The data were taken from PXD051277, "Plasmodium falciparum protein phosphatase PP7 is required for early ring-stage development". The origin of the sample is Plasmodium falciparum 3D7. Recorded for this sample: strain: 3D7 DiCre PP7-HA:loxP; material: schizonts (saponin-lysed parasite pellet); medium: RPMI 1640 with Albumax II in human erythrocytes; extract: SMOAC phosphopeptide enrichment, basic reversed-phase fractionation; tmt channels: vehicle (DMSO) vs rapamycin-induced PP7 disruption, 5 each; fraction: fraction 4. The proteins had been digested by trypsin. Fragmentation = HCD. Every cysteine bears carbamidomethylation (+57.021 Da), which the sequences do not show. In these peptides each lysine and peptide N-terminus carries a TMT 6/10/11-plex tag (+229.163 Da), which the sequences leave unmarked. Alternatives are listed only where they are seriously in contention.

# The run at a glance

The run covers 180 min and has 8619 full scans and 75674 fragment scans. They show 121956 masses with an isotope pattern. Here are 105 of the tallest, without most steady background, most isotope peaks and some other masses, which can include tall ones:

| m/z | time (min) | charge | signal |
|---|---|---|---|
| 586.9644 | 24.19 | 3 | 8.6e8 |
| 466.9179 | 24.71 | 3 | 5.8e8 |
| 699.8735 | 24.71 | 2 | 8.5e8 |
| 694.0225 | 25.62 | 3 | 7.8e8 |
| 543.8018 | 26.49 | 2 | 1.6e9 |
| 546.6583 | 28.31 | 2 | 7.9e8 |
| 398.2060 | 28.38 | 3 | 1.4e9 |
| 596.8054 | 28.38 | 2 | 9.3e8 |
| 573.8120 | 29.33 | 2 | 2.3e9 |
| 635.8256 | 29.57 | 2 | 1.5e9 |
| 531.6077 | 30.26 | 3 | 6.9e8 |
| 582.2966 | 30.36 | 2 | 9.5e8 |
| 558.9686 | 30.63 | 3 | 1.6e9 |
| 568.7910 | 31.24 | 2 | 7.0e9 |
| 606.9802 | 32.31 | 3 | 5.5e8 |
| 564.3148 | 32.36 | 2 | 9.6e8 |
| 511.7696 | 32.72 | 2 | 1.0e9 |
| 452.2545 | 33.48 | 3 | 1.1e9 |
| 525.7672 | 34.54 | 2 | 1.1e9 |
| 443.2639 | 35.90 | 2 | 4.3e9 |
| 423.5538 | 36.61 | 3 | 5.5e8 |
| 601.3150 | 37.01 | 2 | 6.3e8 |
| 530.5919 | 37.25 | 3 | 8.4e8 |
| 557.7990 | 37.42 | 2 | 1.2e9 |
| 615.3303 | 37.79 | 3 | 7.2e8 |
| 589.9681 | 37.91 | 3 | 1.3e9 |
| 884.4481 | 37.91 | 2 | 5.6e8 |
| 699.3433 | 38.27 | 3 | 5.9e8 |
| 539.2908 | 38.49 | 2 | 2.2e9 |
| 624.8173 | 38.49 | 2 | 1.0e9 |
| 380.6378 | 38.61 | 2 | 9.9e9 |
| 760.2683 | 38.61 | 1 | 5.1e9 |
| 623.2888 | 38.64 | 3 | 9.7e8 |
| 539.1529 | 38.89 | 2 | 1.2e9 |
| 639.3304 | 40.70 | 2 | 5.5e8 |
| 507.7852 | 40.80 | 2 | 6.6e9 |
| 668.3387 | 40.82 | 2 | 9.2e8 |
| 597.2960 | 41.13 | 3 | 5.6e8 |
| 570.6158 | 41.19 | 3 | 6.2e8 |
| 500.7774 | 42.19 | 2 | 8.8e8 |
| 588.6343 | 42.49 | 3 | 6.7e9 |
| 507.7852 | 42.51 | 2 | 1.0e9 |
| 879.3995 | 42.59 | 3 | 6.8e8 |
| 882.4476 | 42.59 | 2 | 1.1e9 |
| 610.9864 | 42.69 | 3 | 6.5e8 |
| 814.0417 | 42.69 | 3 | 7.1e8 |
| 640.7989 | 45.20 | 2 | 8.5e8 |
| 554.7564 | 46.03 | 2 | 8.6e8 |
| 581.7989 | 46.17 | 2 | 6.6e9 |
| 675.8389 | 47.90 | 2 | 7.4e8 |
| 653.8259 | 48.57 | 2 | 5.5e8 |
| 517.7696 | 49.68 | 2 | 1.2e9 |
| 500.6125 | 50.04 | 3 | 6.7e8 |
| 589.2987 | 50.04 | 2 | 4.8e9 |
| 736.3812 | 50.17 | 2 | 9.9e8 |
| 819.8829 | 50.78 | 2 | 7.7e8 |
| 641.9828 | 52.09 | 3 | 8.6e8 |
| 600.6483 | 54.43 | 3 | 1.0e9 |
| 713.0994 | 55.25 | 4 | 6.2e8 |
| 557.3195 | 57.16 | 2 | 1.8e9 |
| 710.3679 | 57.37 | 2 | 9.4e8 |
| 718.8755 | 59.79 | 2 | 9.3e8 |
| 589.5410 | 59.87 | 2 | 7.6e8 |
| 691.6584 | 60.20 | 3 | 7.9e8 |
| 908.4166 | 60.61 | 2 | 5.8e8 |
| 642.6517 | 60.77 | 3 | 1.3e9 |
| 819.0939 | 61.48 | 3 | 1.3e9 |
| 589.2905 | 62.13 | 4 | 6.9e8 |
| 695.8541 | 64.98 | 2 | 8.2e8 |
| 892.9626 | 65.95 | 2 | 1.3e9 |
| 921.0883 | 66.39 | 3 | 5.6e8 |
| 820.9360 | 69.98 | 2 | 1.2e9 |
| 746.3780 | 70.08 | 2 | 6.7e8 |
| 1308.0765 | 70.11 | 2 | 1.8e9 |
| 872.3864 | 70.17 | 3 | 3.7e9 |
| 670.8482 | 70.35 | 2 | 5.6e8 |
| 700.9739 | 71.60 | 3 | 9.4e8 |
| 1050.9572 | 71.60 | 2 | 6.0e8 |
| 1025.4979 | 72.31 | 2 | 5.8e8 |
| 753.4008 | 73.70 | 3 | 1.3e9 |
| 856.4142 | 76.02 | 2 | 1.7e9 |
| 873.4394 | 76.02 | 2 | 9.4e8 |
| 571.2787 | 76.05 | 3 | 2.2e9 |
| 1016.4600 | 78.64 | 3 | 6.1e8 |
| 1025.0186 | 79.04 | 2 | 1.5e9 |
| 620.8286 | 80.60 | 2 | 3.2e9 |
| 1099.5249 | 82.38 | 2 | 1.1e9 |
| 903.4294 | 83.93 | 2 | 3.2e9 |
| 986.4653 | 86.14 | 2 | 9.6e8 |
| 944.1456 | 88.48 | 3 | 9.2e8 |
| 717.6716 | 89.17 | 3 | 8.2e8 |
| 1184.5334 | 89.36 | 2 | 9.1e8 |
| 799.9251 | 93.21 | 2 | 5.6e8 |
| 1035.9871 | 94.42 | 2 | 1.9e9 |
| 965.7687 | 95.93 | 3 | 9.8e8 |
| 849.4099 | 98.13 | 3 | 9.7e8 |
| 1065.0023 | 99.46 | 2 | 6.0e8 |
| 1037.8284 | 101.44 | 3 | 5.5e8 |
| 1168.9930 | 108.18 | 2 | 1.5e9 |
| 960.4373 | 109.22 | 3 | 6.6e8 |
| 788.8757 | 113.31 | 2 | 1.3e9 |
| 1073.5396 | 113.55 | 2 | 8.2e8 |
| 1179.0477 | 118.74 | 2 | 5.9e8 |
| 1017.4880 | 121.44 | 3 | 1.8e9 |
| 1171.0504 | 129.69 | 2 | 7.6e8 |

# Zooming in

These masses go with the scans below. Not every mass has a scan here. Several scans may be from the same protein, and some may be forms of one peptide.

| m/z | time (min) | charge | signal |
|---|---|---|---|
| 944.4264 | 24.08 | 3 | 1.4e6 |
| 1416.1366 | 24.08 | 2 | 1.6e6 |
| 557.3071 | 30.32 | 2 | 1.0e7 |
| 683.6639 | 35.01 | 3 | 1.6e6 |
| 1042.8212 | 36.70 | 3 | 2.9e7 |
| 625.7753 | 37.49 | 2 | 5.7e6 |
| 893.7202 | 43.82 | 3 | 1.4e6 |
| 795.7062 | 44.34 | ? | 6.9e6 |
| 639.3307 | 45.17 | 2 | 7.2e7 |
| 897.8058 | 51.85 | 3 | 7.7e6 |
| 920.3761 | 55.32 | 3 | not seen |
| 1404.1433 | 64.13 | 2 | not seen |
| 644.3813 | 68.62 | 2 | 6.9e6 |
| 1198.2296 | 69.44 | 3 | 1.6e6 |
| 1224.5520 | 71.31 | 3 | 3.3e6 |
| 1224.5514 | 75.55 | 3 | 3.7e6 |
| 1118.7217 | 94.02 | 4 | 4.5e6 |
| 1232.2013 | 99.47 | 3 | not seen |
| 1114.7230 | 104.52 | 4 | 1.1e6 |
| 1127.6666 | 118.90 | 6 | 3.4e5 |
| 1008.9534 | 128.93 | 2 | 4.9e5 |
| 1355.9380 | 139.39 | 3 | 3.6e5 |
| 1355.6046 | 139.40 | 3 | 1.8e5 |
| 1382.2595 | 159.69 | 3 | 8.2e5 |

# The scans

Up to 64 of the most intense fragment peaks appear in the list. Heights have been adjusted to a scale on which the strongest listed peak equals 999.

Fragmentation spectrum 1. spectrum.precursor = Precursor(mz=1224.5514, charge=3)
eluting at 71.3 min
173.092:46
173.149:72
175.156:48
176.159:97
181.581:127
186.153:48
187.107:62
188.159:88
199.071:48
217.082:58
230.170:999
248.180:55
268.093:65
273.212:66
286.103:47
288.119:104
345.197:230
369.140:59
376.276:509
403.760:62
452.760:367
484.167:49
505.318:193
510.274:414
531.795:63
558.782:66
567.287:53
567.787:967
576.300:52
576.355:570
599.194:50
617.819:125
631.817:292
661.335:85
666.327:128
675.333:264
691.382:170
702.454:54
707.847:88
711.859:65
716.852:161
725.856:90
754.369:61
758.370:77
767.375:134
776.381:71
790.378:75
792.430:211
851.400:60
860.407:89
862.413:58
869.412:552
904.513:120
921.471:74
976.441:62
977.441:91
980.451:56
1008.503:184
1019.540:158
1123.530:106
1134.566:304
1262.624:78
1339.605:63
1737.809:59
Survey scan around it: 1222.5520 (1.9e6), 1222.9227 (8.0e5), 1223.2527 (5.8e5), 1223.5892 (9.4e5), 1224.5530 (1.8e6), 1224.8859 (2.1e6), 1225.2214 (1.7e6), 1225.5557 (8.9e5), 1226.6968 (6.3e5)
Suggested sequence: DKSDDDQSTTADVLS[+79.9663]TDTDDSETDAEK [tentative]; alternatively DKSDDDQSTTADVLST[+79.9663]DTDDSETDAEK [speculative]
The site of the modification is ambiguous.
Annotated peaks, taking the likeliest candidate:
mz,ion
230.17,whole tag
567.79,b6++
576.36,y3+
869.41,b12++
376.28,y1+
510.27,b5++
452.76,b4++
1134.57,b6+
631.82,b7++
675.33,b8++
345.20,b1+
792.43,y5+
505.32,y2+
1008.50,y7+
691.38,y4+
716.85,b9-H2O++
1019.54,b5+
767.38,b10-H2O++
666.33,b8-H2O++
904.51,b4+
1123.53,y8+
288.12,internal TAD
725.86,b9++
860.41,b12-H2O++
1262.62,b7+
921.47,y6+
776.38,b10++
558.78,b6-H2O++
1339.61,y10+
976.44,y16-H3PO4++
1737.81,b12+
217.08,internal TD
702.45,b2+
199.07,internal TD-H2O
173.09,internal TA

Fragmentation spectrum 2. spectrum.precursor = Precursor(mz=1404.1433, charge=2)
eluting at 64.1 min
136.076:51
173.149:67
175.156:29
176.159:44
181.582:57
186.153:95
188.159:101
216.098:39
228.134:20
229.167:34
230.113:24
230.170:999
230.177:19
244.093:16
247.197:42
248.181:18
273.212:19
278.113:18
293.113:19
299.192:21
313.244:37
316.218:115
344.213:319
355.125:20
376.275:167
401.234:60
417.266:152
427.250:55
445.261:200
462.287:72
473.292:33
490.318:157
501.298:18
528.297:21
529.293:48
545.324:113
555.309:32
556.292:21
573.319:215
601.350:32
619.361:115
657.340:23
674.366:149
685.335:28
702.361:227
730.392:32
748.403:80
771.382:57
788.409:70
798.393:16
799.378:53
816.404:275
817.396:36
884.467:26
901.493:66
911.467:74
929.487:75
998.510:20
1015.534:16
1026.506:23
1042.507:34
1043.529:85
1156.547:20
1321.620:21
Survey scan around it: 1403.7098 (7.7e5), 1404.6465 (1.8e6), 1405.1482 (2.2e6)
Suggested sequence: NTQENLNYDDNTNMYEENK [firm]
Annotated peaks:
mz,ion
230.17,whole tag
344.21,b1+
816.40,b5+
702.36,b4+
573.32,b3+
445.26,b2+
376.28,y1+
490.32,y2+
417.27,a2+
674.37,a4+
619.36,y3+
316.22,a1+
545.32,a3+
1043.53,b7+
748.40,y4+
929.49,b6+
911.47,y5+
788.41,a5+
901.49,a6+
427.25,b2-H2O+
799.38,b5-NH3+
136.08,Y immonium
216.10,internal NT
1042.51,y6+
473.29,y2-NH3+
601.35,y3-H2O+
555.31,b3-H2O+
730.39,y4-H2O+
685.34,b4-NH3+
230.11,internal TQ
1026.51,b7-NH3+
556.29,b3-NH3+
1321.62,b9+
1156.55,y7+
228.13,internal NL
293.11,internal YE
278.11,internal NY
798.39,b5-H2O+
244.09,internal EN
1015.53,a7+

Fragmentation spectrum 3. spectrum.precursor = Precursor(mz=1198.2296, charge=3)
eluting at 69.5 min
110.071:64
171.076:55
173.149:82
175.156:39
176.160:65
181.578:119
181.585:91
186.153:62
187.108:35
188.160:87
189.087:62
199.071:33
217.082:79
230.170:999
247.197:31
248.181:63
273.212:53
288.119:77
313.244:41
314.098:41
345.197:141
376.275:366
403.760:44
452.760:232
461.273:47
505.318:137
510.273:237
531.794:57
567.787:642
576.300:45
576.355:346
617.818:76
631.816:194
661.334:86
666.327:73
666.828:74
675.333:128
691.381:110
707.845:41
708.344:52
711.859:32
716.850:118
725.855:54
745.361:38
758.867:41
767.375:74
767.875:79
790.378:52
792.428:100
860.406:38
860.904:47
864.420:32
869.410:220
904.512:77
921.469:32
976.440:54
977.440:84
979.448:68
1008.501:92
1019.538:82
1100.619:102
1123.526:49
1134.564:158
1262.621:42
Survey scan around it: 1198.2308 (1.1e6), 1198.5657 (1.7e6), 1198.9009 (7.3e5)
Suggested sequence: DKSDDDQSTTADVLSTDTDDSETDAEK with an M+1 precursor [firm]
Annotated peaks:
mz,ion
230.17,whole tag
567.79,b6++
376.28,y1+
576.36,y3+
510.27,b5++
452.76,b4++
869.41,b12++
631.82,b7++
1134.56,b6+
345.20,b1+
505.32,y2+
675.33,b8++
716.85,b9-H2O++
691.38,y4+
792.43,y5+
1008.50,y7+
1019.54,b5+
217.08,internal TD
767.88,b10-H2O++ isotope
904.51,b4+
288.12,internal TAD
666.83,b8-H2O++ isotope
767.38,b10-H2O++
666.33,b8-H2O++
189.09,internal ST
171.08,internal ST-H2O
976.44,y16-H2O++
725.86,b9++
1123.53,y8+
860.90,b12-NH3++
1262.62,b7+
860.41,b12-H2O++
199.07,internal TD-H2O
921.47,y6+

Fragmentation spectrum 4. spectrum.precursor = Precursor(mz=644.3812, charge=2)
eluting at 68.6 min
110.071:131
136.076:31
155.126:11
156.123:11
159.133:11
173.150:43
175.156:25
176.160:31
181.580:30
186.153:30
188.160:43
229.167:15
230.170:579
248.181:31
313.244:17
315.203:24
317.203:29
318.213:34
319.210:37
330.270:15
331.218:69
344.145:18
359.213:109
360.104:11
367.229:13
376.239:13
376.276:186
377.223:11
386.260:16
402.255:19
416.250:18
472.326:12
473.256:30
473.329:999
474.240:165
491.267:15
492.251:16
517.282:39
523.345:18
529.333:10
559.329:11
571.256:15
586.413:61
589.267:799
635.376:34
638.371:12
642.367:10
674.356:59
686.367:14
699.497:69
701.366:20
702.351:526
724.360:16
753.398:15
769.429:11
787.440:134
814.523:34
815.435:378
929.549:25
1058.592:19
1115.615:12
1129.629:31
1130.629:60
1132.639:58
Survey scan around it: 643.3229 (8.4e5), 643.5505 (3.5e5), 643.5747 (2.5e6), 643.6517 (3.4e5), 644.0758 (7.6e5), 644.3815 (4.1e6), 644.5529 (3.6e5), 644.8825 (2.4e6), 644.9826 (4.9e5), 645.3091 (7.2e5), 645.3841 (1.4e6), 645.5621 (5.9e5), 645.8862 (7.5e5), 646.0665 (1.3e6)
Suggested sequence: EDDLIPK [firm]
Annotated peaks:
mz,ion
473.33,y2+
589.27,b3+
230.17,whole tag
702.35,b4+
815.44,b5+
376.28,y1+
474.24,b2+
787.44,a5+
359.21,b1+
331.22,a1+
699.50,y4+
586.41,y3+
674.36,a4+
814.52,y5+
635.38,precursor-H2O++
929.55,y6+
344.15,internal DDL
571.26,b3-H2O+

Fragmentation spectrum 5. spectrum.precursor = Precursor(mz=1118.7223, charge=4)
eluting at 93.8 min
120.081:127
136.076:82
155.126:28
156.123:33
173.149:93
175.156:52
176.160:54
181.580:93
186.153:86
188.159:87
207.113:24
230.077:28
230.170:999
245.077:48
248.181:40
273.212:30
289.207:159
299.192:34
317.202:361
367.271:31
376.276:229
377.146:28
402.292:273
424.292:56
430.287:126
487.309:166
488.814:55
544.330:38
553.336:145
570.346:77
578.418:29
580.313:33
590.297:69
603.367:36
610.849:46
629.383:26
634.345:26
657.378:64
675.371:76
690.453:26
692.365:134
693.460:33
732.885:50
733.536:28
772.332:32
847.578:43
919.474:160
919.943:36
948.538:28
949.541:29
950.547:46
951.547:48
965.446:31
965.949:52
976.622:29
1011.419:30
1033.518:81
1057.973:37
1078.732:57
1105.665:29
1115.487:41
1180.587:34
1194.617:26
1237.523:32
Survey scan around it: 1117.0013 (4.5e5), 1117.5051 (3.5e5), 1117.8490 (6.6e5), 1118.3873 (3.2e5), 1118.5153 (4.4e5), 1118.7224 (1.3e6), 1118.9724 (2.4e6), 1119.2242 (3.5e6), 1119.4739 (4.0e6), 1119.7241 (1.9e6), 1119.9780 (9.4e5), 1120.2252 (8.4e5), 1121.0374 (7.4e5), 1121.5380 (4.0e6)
Suggested sequence: SIGM[+15.9949]S[+79.9663]FDNFYEGREDSDDEDEEDDEDEENKK [fair]; alternatively SIGM[+15.9949]SFDNFYEGREDS[+79.9663]DDEDEEDDEDEENKK [speculative]; alternatively SIGM[+15.9949]SFDNFY[+79.9663]EGREDSDDEDEEDDEDEENKK [speculative]
The site of the modification is ambiguous.
Annotated peaks, taking the likeliest candidate:
mz,ion
230.17,whole tag
317.20,b1+
402.29,a2+
376.28,y1+
487.31,b3+
289.21,a1+
553.34,y5++
120.08,F immonium
430.29,b2+
136.08,Y immonium
570.35,b4-CH4SO+
675.37,y7++
424.29,y3++
488.81,y4++
732.89,y8++
245.08,internal ED
610.85,y6++
847.58,y3+
544.33,y5-H2O++
367.27,y2++
976.62,y4+
1105.67,y5+
230.08,internal DN
733.54,y2+
377.15,internal FDN
634.35,b4+

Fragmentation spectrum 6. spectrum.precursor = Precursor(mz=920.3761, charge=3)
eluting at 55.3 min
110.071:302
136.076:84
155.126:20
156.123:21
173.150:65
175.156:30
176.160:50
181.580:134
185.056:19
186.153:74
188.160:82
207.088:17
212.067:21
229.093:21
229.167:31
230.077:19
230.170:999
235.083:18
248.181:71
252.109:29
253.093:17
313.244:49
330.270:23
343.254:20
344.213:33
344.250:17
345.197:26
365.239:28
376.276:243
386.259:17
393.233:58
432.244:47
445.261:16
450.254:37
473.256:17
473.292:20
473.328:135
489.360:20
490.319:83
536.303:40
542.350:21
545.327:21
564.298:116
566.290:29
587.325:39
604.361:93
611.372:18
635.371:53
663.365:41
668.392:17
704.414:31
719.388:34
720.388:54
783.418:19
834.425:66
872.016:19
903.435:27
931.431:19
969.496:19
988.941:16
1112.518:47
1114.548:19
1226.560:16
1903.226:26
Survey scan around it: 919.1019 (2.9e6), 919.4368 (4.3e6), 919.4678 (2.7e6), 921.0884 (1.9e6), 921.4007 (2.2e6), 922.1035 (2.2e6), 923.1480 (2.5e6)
Suggested sequence: YGNVGNYDNNS[+79.9663]NHS[+79.9663]DDNNK [firm]
Annotated peaks:
mz,ion
230.17,whole tag
110.07,H immonium
376.28,y1+
564.30,b3+
604.36,y3+
136.08,Y immonium
490.32,y2+
834.43,b6+
393.23,b1+
720.39,b5+
635.37,a4+
1112.52,b8+
432.24,b2-H2O+
663.37,b4+
536.30,a3+
450.25,b2+
719.39,y4+
365.24,a1+
903.44,y6-H3PO4+
473.29,y2-NH3+
1226.56,b9+

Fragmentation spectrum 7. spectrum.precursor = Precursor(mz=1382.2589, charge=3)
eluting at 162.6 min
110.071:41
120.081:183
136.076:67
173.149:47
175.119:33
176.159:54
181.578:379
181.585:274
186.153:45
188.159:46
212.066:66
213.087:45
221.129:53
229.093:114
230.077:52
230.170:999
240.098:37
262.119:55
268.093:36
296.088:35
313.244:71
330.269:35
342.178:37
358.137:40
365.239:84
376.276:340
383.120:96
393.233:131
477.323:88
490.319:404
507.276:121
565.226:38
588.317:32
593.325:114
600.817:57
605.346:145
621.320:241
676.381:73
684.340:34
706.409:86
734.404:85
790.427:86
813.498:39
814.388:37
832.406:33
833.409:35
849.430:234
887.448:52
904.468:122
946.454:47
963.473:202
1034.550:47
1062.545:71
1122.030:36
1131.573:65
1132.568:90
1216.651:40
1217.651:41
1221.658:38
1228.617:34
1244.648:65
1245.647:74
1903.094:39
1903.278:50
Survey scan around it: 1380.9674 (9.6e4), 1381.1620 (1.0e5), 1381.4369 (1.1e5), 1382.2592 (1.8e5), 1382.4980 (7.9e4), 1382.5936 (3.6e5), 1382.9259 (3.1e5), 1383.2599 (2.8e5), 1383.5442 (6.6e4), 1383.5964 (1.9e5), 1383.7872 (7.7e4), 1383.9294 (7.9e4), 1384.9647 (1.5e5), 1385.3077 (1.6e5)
Suggested sequence: YNNIDNVS[+79.9663]IS[+79.9663]S[+79.9663]EDINNETFFNNNINNADNK [speculative]; alternatively YNNIDNVS[+79.9663]ISS[+79.9663]EDINNET[+79.9663]FFNNNINNADNK [speculative]; alternatively YNNIDNVS[+79.9663]IS[+79.9663]SEDINNET[+79.9663]FFNNNINNADNK [speculative]
The site of the modification is ambiguous.
Annotated peaks, taking the likeliest candidate:
mz,ion
230.17,whole tag
490.32,y2+
376.28,y1+
621.32,b3+
849.43,b5+
963.47,b6+
120.08,F immonium
605.35,y3+
393.23,b1+
904.47,y6+
507.28,b2+
593.33,a3+
229.09,internal NN
1132.57,b8-H3PO4+ isotope
790.43,y5+
706.41,a4+
734.40,b4+
365.24,a1+
1245.65,y9+
676.38,y4+
1062.55,b7+
136.08,Y immonium
1244.65,b9-H3PO4+
1131.57,b8-H3PO4+
262.12,internal FN
230.08,internal DN
887.45,y6-NH3+
1034.55,a7+
946.45,b6-NH3+
358.14,internal NNE
342.18,internal NNI
833.41,b5-NH3+ isotope
1228.62,y9-NH3+
832.41,b5-NH3+
588.32,y3-NH3+

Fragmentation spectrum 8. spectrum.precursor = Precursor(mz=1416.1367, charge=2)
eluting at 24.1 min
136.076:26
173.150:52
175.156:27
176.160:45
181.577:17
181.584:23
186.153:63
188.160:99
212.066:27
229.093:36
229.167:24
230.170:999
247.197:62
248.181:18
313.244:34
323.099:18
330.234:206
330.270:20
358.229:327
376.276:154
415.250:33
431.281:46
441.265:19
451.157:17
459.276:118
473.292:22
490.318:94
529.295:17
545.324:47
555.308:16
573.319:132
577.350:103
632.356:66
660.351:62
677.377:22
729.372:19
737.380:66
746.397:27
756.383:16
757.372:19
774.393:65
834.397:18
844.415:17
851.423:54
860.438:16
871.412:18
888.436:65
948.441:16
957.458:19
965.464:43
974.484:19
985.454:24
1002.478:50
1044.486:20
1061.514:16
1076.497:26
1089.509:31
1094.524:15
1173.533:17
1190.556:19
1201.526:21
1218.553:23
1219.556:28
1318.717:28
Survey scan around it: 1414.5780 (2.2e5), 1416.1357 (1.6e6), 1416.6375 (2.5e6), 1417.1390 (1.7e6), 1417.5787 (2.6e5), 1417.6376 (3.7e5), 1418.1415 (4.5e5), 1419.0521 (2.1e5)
Suggested sequence: QTNSNNNSEYNNEQNNCSNK [firm]
Annotated peaks:
mz,ion
230.17,whole tag
358.23,b1+
330.23,a1+
376.28,y1+
573.32,b3+
459.28,b2+
577.35,y3+
490.32,y2+
632.36,a4+
737.38,y4+
888.44,b6+
774.39,b5+
660.35,b4+
851.42,y5+
1002.48,b7+
545.32,a3+
431.28,a2+
965.46,y6+
229.09,internal NN
1089.51,b8+
1219.56,b9+ isotope
746.40,a5+
136.08,Y immonium
1076.50,y7-NH3+
985.45,b7-NH3+
1218.55,b9+
473.29,y2-NH3+
1201.53,b9-NH3+
757.37,b5-NH3+
974.48,a7+
441.27,b2-H2O+
1190.56,a9+
834.40,y5-NH3+
871.41,b6-NH3+
555.31,b3-H2O+
948.44,y6-NH3+
860.44,a6+
756.38,b5-H2O+
1061.51,a8+

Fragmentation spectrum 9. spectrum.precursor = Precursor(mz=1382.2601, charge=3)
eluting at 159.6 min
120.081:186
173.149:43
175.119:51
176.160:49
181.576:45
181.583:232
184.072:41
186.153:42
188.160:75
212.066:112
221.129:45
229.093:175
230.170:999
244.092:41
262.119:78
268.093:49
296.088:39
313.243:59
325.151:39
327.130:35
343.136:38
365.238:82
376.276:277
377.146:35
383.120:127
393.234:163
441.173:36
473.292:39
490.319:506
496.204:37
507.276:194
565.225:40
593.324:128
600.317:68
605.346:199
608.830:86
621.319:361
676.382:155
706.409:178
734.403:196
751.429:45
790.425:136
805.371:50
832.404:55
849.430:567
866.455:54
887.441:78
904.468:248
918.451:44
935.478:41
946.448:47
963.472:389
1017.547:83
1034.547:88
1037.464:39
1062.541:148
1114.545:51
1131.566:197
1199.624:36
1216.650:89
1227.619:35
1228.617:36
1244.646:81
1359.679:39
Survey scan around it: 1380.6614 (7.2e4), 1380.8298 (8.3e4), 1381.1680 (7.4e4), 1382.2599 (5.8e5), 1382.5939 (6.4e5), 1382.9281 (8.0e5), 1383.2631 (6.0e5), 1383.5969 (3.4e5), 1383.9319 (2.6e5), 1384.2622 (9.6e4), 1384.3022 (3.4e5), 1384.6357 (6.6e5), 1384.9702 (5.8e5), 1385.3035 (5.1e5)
Suggested sequence: YNNIDNVS[+79.9663]ISS[+79.9663]EDINNET[+79.9663]FFNNNINNADNK [speculative]; alternatively YNNIDNVS[+79.9663]IS[+79.9663]SEDINNET[+79.9663]FFNNNINNADNK [speculative]; alternatively YNNIDNVS[+79.9663]IS[+79.9663]S[+79.9663]EDINNETFFNNNINNADNK [speculative]; alternatively YNNIDNVSIS[+79.9663]S[+79.9663]EDINNET[+79.9663]FFNNNINNADNK [speculative]
The site of the modification is ambiguous.
Annotated peaks, taking the likeliest candidate:
mz,ion
230.17,whole tag
849.43,b5+
490.32,y2+
963.47,b6+
621.32,b3+
376.28,y1+
904.47,y6+
605.35,y3+
1131.57,b8-H3PO4+
734.40,b4+
507.28,b2+
120.08,F immonium
706.41,a4+
229.09,internal NN
393.23,b1+
676.38,y4+
1062.54,b7+
790.43,y5+
593.32,a3+
1034.55,a7+
1017.55,y7+
365.24,a1+
1244.65,b9-H3PO4+
887.44,y6-NH3+
262.12,internal FN
832.40,b5-NH3+
946.45,b6-NH3+
935.48,a6+
244.09,internal NE
473.29,y2-NH3+
1359.68,y10+
343.14,internal NNN
1228.62,y9-NH3+
1227.62,y9-H2O+

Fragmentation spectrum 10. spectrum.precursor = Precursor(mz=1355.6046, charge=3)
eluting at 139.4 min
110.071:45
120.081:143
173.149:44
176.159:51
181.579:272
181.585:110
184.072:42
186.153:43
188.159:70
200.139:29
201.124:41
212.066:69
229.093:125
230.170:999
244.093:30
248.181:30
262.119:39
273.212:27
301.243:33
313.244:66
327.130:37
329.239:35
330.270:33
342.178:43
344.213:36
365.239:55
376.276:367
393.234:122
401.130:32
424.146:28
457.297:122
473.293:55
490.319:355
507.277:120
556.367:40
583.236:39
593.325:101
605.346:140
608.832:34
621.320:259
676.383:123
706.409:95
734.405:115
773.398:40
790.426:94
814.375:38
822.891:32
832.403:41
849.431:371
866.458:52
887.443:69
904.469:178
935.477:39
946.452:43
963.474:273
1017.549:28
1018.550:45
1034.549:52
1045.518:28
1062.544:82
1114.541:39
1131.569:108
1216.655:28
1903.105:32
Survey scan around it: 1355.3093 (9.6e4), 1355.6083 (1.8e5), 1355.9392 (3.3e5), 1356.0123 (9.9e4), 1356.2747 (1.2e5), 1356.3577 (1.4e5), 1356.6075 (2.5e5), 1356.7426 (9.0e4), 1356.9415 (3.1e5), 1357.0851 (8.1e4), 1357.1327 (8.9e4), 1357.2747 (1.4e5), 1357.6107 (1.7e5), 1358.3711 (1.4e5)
Suggested sequence: YNNIDNVS[+79.9663]IS[+79.9663]SEDINNETFFNNNINNADNK [speculative]; alternatively YNNIDNVS[+79.9663]ISS[+79.9663]EDINNETFFNNNINNADNK [speculative]; alternatively YNNIDNVS[+79.9663]ISSEDINNET[+79.9663]FFNNNINNADNK [speculative]; alternatively YNNIDNVSIS[+79.9663]S[+79.9663]EDINNETFFNNNINNADNK [speculative]
The site of the modification is ambiguous.
Annotated peaks, taking the likeliest candidate:
mz,ion
230.17,whole tag
849.43,b5+
376.28,y1+
490.32,y2+
963.47,b6+
621.32,b3+
904.47,y6+
120.08,F immonium
605.35,y3+
229.09,internal NN
676.38,y4+
393.23,b1+
507.28,b2+
734.41,b4+
1131.57,b8-H3PO4+
593.33,a3+
706.41,a4+
790.43,y5+
1062.54,b7+
887.44,y6-NH3+
473.29,y2-NH3+
365.24,a1+
1034.55,a7+
342.18,internal NNI
946.45,b6-NH3+
832.40,b5-NH3+
773.40,y5-NH3+
935.48,a6+
262.12,internal FN
244.09,internal NE
1017.55,y7+
1045.52,b7-NH3+

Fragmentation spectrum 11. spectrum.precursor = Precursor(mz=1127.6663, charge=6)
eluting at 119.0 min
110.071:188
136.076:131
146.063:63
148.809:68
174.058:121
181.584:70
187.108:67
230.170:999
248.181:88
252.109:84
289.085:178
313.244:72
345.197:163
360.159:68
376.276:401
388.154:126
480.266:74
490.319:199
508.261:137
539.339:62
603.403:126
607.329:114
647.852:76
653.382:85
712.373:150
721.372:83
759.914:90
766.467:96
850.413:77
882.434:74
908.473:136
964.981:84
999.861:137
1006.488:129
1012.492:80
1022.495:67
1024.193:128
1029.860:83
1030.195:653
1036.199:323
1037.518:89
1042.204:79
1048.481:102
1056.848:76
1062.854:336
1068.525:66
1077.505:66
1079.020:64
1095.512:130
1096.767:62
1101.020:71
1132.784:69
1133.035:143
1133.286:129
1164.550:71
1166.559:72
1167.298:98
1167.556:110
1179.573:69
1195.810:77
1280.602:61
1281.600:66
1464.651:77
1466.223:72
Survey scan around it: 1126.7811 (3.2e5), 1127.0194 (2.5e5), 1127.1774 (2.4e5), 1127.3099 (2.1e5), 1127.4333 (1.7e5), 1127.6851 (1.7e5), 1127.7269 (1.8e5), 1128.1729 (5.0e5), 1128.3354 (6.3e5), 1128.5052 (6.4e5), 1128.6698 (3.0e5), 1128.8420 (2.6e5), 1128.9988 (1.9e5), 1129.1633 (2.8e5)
Suggested sequence: unassigned

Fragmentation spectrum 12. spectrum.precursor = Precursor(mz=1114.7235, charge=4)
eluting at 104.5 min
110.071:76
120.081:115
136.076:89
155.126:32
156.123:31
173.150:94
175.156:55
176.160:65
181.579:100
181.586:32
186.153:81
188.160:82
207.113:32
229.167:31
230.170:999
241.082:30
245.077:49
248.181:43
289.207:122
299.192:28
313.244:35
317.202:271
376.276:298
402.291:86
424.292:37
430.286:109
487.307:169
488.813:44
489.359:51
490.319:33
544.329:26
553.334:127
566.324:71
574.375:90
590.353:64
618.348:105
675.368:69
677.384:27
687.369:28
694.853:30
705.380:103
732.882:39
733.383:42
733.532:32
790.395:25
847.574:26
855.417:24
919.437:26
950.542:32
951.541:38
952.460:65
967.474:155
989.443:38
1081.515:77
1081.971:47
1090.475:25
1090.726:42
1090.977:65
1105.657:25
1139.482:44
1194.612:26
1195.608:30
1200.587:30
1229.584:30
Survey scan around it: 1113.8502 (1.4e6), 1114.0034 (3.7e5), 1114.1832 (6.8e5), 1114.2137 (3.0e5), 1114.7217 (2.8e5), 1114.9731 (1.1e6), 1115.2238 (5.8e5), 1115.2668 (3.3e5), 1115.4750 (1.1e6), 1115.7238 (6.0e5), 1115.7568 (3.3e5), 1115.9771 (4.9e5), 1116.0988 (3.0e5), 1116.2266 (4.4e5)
Suggested sequence: SIGMSFDNFYEGREDS[+79.9663]DDEDEEDDEDEENKK [good]; alternatively SIGMSFDNFY[+79.9663]EGREDSDDEDEEDDEDEENKK [speculative]
The site of the modification is ambiguous.
Annotated peaks, taking the likeliest candidate:
mz,ion
230.17,whole tag
376.28,y1+
317.20,b1+
487.31,b3+
967.47,b7+
553.33,y5++
289.21,a1+
120.08,F immonium
430.29,b2+
618.35,b4+
705.38,b5+
136.08,Y immonium
402.29,a2+
1081.52,b8+
675.37,y7++
590.35,a4+
245.08,internal ED
488.81,y4++
733.38,y8++ isotope
732.88,y8++
989.44,b15++
424.29,y3++
733.53,y2+
687.37,b5-H2O+
677.38,a5+
544.33,y5-H2O++
919.44,y11++
847.57,y3+
790.40,y9++
1105.66,y5+
1090.48,y14-NH3++

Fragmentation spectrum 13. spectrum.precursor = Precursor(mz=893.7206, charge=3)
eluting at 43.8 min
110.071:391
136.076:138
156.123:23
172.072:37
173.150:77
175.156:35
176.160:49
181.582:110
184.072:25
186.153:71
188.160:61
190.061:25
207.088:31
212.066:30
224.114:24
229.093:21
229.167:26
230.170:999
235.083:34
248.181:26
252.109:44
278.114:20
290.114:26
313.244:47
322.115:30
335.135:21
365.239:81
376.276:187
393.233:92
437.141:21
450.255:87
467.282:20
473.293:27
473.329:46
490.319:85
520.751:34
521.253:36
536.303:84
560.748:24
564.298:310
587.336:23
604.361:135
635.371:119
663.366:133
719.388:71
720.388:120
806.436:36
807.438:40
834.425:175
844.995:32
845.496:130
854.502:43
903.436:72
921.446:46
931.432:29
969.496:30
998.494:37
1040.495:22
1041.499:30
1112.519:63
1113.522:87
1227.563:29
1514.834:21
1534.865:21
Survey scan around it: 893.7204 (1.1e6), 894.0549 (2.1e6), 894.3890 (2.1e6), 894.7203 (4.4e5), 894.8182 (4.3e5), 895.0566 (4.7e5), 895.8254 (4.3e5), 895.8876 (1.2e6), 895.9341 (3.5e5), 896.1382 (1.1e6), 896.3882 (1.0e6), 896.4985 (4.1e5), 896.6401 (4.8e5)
Compared with scan 6, this peptide measures about 79.97 Da lighter. Recurring here: scan 6's b4+, b5+, b6+, b8+, y1+, y2+, y3+ and y4+.
Suggested sequence: YGNVGNYDNNSNHS[+79.9663]DDNNK [fair]; alternatively YGNVGNYDNNS[+79.9663]NHSDDNNK [speculative]
The site of the modification is ambiguous.
Annotated peaks, taking the likeliest candidate:
mz,ion
230.17,whole tag
110.07,H immonium
564.30,b3+
376.28,y1+
834.43,b6+
136.08,Y immonium
604.36,y3+
663.37,b4+
720.39,b5+
635.37,a4+
393.23,b1+
1113.52,b8+ isotope
450.26,b2+
490.32,y2+
536.30,a3+
365.24,a1+
903.44,y6-H3PO4+
719.39,y4+
1112.52,b8+
252.11,internal NH
172.07,internal GN
806.44,a6+
521.25,y7-H3PO4++ isotope
520.75,y7-H3PO4++
473.29,y2-NH3+
224.11,internal NH-CO
587.34,y3-NH3+
1040.50,y7-H3PO4+
229.09,internal NN
335.14,internal GNY
278.11,internal NY

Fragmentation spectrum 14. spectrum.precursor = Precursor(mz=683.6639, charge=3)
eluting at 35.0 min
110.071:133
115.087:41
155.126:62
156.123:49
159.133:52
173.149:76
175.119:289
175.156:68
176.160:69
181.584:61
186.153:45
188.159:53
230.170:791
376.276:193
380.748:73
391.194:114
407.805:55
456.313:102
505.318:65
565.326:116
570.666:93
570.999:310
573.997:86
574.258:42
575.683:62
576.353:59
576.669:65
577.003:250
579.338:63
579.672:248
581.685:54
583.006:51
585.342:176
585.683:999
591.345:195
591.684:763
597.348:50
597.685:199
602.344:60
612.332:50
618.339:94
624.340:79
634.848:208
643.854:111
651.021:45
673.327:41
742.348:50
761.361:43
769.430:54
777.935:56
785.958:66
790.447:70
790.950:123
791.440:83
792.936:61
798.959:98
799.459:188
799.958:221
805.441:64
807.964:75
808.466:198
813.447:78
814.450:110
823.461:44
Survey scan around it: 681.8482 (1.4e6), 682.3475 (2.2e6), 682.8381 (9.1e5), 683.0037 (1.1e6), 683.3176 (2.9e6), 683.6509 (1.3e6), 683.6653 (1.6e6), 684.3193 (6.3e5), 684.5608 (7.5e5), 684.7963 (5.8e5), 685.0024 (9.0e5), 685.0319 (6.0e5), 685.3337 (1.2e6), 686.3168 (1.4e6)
Suggested sequence: no reliable match

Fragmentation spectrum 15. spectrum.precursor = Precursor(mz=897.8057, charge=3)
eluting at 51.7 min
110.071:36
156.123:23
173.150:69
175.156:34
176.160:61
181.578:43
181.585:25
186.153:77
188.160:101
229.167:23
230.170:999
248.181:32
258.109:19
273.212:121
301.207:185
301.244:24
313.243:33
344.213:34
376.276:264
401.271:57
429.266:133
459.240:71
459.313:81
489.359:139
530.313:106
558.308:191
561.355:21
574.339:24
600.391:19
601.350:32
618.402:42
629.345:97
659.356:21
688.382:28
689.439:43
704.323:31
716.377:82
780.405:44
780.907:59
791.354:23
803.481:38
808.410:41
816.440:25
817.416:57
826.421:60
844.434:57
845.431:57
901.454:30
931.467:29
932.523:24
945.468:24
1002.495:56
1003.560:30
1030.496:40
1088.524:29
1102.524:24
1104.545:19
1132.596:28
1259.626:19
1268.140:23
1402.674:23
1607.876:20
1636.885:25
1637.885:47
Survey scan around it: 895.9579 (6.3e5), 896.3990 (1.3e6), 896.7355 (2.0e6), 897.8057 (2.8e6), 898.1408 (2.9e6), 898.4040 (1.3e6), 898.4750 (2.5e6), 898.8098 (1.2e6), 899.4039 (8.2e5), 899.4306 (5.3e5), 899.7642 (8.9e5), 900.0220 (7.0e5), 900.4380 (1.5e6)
Suggested sequence: AQEASQGEGKDEAENAELK [firm]
Annotated peaks:
mz,ion
230.17,whole tag
376.28,y1+
558.31,b3+
301.21,b1+
489.36,y2+
429.27,b2+
273.21,a1+
530.31,a3+
629.35,b4+
716.38,b5+
826.42,b6-H2O+
780.91,b11++ isotope
845.43,b6+ isotope
844.43,b6+
401.27,a2+
780.41,b11++
689.44,y4+
618.40,y3+
1030.50,b8+
803.48,y5+
601.35,a4+
1003.56,y7+
901.45,b7+
688.38,a5+
1132.60,y8+
816.44,a6+
932.52,y6+
659.36,internal EGKD
258.11,internal QE
600.39,y3-H2O+

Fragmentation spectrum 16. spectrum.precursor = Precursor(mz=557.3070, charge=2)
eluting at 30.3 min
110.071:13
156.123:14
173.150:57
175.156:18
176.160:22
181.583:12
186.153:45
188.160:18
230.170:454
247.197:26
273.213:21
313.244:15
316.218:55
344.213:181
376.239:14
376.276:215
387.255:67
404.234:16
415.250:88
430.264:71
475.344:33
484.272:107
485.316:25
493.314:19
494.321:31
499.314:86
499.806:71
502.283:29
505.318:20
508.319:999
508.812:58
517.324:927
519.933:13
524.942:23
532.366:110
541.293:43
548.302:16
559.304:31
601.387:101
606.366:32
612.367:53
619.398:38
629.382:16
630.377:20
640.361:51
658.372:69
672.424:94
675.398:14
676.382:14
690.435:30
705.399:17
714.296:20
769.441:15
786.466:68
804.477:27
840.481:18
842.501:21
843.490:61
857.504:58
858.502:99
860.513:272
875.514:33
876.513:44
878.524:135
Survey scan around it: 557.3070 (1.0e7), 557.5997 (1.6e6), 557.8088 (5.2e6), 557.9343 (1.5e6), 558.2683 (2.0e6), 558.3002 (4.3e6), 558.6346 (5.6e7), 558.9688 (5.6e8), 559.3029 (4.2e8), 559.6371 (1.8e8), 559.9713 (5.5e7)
Suggested sequence: GGVS[+79.9663]GAK [good]
Annotated peaks:
mz,ion
508.32,precursor-H3PO4++
230.17,whole tag
376.28,y1+
344.21,b2+
672.42,y5-H3PO4+
316.22,a2+
640.36,b6-H3PO4+
548.30,precursor-H2O++

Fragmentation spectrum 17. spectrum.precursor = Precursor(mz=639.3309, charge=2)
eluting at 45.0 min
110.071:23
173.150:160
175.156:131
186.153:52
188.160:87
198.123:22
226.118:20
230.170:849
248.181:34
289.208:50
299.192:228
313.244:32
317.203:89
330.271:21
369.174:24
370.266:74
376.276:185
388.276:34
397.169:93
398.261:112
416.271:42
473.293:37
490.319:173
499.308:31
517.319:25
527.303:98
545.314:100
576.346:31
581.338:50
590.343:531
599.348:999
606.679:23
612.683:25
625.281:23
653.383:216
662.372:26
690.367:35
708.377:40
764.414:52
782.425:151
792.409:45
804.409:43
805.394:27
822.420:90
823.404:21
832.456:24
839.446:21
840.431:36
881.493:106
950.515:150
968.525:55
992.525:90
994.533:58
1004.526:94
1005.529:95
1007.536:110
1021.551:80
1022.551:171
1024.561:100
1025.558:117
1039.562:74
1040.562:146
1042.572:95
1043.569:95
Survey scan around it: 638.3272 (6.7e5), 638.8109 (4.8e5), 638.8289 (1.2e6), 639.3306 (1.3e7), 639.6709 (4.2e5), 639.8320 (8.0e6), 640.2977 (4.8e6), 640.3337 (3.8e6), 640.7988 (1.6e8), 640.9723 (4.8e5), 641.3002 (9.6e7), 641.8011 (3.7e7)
Suggested sequence: S[+79.9663]LDYGGK [fair]; alternatively LS[+79.9663]DYGGK [speculative]
The order of two neighbouring residues is in doubt.
Annotated peaks, taking the likeliest candidate:
mz,ion
230.17,whole tag
590.34,precursor-H3PO4++
653.38,y4+
376.28,y1+
490.32,y3+
881.49,y6+
527.30,b3-H3PO4+
397.17,b1+
804.41,b6-H3PO4+
416.27,y2-NH3+
473.29,y3-NH3+
690.37,b4-H3PO4+
369.17,a1+
625.28,b3+

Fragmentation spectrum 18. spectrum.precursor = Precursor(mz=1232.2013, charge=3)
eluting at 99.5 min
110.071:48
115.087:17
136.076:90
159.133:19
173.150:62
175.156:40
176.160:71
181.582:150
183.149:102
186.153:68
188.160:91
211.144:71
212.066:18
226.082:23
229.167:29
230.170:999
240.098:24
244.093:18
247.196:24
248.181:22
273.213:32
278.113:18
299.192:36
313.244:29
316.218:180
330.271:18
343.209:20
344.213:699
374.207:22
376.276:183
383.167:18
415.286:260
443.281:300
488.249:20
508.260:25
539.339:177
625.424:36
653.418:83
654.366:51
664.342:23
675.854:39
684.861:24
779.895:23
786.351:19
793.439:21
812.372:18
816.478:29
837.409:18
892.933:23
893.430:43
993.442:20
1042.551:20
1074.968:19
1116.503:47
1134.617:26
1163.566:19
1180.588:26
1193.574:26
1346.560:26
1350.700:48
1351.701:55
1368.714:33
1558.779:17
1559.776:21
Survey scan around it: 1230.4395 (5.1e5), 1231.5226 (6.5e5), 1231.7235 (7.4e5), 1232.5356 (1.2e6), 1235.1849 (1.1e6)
Suggested sequence: no confident match

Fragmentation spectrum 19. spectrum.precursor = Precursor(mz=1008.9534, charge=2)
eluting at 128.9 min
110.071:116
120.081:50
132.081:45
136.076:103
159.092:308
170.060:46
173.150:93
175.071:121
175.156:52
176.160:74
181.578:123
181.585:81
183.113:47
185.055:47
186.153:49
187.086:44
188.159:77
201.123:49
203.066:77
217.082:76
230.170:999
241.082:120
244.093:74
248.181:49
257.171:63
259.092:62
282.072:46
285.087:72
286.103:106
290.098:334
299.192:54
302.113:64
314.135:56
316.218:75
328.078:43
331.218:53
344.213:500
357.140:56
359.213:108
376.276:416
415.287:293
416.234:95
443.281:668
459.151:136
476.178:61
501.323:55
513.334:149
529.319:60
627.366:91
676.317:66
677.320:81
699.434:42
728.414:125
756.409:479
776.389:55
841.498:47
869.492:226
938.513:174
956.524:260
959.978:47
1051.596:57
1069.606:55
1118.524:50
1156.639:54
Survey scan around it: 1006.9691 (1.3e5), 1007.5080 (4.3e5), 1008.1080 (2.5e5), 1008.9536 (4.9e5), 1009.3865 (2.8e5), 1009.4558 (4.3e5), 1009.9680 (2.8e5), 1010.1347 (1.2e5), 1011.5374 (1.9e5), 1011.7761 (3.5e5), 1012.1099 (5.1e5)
Suggested sequence: NVPSEISISESAWDS[+79.9663]S [tentative]; alternatively NVPSEISISESAWDSS[+79.9663] [speculative]; alternatively NVPSEISISES[+79.9663]AWDSS [speculative]
The site of the modification is ambiguous.
Annotated peaks, taking the likeliest candidate:
mz,ion
230.17,whole tag
443.28,b2+
344.21,b1+
756.41,b5+
290.10,y3-H3PO4+
159.09,W immonium
415.29,a2+
956.52,b7+
869.49,b6+
938.51,b7-H2O+
728.41,a5+
175.07,y2-H3PO4+
627.37,b4+
217.08,internal SE
316.22,a1+
302.11,internal WD
476.18,y4-H3PO4+
1051.60,b8-H2O+
314.14,internal PSE
1069.61,b8+
1156.64,b9+
201.12,internal IS
841.50,a6+
183.11,internal IS-H2O

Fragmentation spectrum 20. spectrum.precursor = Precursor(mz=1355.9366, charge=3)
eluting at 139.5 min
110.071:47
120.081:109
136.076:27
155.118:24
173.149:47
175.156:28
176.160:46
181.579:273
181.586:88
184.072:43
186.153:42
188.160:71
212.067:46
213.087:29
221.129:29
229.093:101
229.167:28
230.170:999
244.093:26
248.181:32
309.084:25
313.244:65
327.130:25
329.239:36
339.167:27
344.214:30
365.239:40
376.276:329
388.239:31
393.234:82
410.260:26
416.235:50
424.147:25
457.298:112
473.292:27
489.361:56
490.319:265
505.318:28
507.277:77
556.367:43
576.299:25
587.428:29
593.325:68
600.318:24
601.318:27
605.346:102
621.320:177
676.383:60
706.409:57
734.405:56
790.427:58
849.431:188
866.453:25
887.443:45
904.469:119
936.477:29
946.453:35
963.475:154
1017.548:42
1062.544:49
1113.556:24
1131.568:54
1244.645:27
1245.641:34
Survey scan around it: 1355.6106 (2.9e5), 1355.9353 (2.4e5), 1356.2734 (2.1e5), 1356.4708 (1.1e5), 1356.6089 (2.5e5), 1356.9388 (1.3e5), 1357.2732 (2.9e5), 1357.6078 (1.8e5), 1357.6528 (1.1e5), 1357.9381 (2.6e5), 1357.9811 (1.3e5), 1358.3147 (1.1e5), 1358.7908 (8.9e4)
Suggested sequence: YNNIDNVS[+79.9663]IS[+79.9663]SEDINNETFFNNNINNADNK with an M+1 precursor [speculative]; alternatively YNNIDNVS[+79.9663]ISS[+79.9663]EDINNETFFNNNINNADNK with an M+1 precursor [speculative]; alternatively YNNIDNVS[+79.9663]ISSEDINNET[+79.9663]FFNNNINNADNK with an M+1 precursor [speculative]; alternatively YNNIDNVSIS[+79.9663]S[+79.9663]EDINNETFFNNNINNADNK with an M+1 precursor [speculative]
The site of the modification is ambiguous.
Annotated peaks, taking the likeliest candidate:
mz,ion
230.17,whole tag
376.28,y1+
490.32,y2+
849.43,b5+
621.32,b3+
963.48,b6+
904.47,y6+
120.08,F immonium
605.35,y3+
229.09,internal NN
393.23,b1+
507.28,b2+
593.33,a3+
676.38,y4+
790.43,y5+
706.41,a4+
734.41,b4+
1131.57,b8-H3PO4+
1062.54,b7+
887.44,y6-NH3+
1017.55,y7+
365.24,a1+
946.45,b6-NH3+
1245.64,y9+
473.29,y2-NH3+
136.08,Y immonium
1244.65,b9-H3PO4+
244.09,internal NE

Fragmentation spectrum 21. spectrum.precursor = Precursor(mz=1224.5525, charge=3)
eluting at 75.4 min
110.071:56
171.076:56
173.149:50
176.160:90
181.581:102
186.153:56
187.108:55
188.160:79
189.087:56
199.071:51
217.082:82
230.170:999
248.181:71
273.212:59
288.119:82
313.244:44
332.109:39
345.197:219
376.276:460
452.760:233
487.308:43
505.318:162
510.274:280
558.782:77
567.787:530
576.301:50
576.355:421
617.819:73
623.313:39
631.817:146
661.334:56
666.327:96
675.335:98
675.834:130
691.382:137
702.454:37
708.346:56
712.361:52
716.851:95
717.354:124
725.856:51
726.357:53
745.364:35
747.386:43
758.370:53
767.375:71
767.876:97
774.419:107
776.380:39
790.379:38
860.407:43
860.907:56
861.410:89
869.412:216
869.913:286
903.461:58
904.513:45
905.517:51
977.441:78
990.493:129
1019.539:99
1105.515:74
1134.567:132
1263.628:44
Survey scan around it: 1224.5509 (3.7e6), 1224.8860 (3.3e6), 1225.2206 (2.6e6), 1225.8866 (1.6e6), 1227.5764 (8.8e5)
Suggested sequence: DKSDDDQSTTADVLSTDTDDSET[+79.9663]DAEK [good]; alternatively DKSDDDQSTTADVLSTDTDDS[+79.9663]ETDAEK [speculative]
The site of the modification is ambiguous.
Annotated peaks, taking the likeliest candidate:
mz,ion
230.17,whole tag
567.79,b6++
376.28,y1+
576.36,y3+
869.91,b12++ isotope
510.27,b5++
452.76,b4++
345.20,b1+
869.41,b12++
505.32,y2+
631.82,b7++
691.38,y4+
1134.57,b6+
675.83,b8++ isotope
990.49,y7-H3PO4+
717.35,b9-H2O++ isotope
774.42,y5-H3PO4+
1019.54,b5+
675.34,b8++
767.88,b10-H2O++ isotope
666.33,b8-H2O++
716.85,b9-H2O++
861.41,b12-NH3++ isotope
288.12,internal TAD
217.08,internal TD
558.78,b6-H2O++
1105.52,y8-H3PO4+
767.38,b10-H2O++
903.46,y6-H3PO4+
860.91,b12-NH3++
171.08,internal ST-H2O
189.09,internal ST
726.36,b9++ isotope
905.52,b4+ isotope
725.86,b9++
199.07,internal TD-H2O
904.51,b4+
487.31,y2-H2O+
860.41,b12-H2O++
332.11,internal DTD
776.38,b10++
702.45,b2+

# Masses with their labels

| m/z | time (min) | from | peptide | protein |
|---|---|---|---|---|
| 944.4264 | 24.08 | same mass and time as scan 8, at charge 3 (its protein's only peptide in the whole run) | QTNSNNNSEYNNEQNNCSNK | SufD (rests on one peptide) |
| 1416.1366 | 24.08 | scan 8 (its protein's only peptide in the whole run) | QTNSNNNSEYNNEQNNCSNK | SufD (rests on one peptide) |
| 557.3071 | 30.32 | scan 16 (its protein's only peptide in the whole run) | GGVS[+79.9663]GAK | PFF0160c (rests on one peptide) |
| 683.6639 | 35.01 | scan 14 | unknown | - |
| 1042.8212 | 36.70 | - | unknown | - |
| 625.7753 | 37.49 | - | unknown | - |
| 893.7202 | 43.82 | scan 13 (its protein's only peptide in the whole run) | YGNVGNYDNNSNHS[+79.9663]DDNNK (site uncertain) | Uncharacterized protein (O77393) (rests on one peptide) |
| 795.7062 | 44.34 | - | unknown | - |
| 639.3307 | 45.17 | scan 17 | S[+79.9663]LDYGGK (uncertain) | - |
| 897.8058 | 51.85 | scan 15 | AQEASQGEGKDEAENAELK | Rhoptry neck protein 3 (Q8I4R5) |
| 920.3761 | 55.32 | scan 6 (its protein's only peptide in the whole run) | YGNVGNYDNNS[+79.9663]NHS[+79.9663]DDNNK | Uncharacterized protein (O77393) (rests on one peptide) |
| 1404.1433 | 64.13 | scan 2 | NTQENLNYDDNTNMYEENK | Rhoptry neck protein 3 (Q8I4R5) |
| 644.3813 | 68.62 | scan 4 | EDDLIPK | Rhoptry neck protein 3 (Q8I4R5) |
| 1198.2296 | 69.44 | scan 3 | DKSDDDQSTTADVLSTDTDDSETDAEK with an M+1 precursor | Rhoptry neck protein 3 (Q8I4R5) |
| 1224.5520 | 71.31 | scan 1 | DKSDDDQSTTADVLS[+79.9663]TDTDDSETDAEK (site uncertain) | Rhoptry neck protein 3 (Q8I4R5) |
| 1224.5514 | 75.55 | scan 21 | DKSDDDQSTTADVLSTDTDDSET[+79.9663]DAEK (site uncertain) | Rhoptry neck protein 3 (Q8I4R5) |
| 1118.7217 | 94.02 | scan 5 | SIGM[+15.9949]S[+79.9663]FDNFYEGREDSDDEDEEDDEDEENKK (site uncertain) | Uncharacterized protein (Q8I285) |
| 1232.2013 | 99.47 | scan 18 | unknown | - |
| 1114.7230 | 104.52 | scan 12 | SIGMSFDNFYEGREDS[+79.9663]DDEDEEDDEDEENKK (site uncertain) | Uncharacterized protein (Q8I285) |
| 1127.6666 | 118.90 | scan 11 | unknown | - |
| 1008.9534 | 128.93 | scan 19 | NVPSEISISESAWDS[+79.9663]S (site uncertain) | Uncharacterized protein (Q8I285) |
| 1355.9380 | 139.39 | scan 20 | YNNIDNVS[+79.9663]IS[+79.9663]SEDINNETFFNNNINNADNK with an M+1 precursor (site uncertain) | Uncharacterized protein (Q8I285) |
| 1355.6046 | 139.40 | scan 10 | YNNIDNVS[+79.9663]IS[+79.9663]SEDINNETFFNNNINNADNK (site uncertain) | Uncharacterized protein (Q8I285) |
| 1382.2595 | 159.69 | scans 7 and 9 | YNNIDNVS[+79.9663]ISS[+79.9663]EDINNET[+79.9663]FFNNNINNADNK (site uncertain) | Uncharacterized protein (Q8I285) |

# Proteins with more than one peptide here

- Scans 1, 2, 3, 4, 15 and 21: 4 peptides of Rhoptry neck protein 3 (PF3D7_1252100, Q8I4R5). These scans cover residues 978-996, 1653-1659, 1689-1715 and 1807-1825 of its 2215 residues.
- Scans 5, 7, 9, 10, 12, 19 and 20: 3 peptides of Uncharacterized protein (PF3D7_0105600, Q8I285). These scans cover residues 568-597, 1118-1148 and 1209-1224 of its 1224 residues.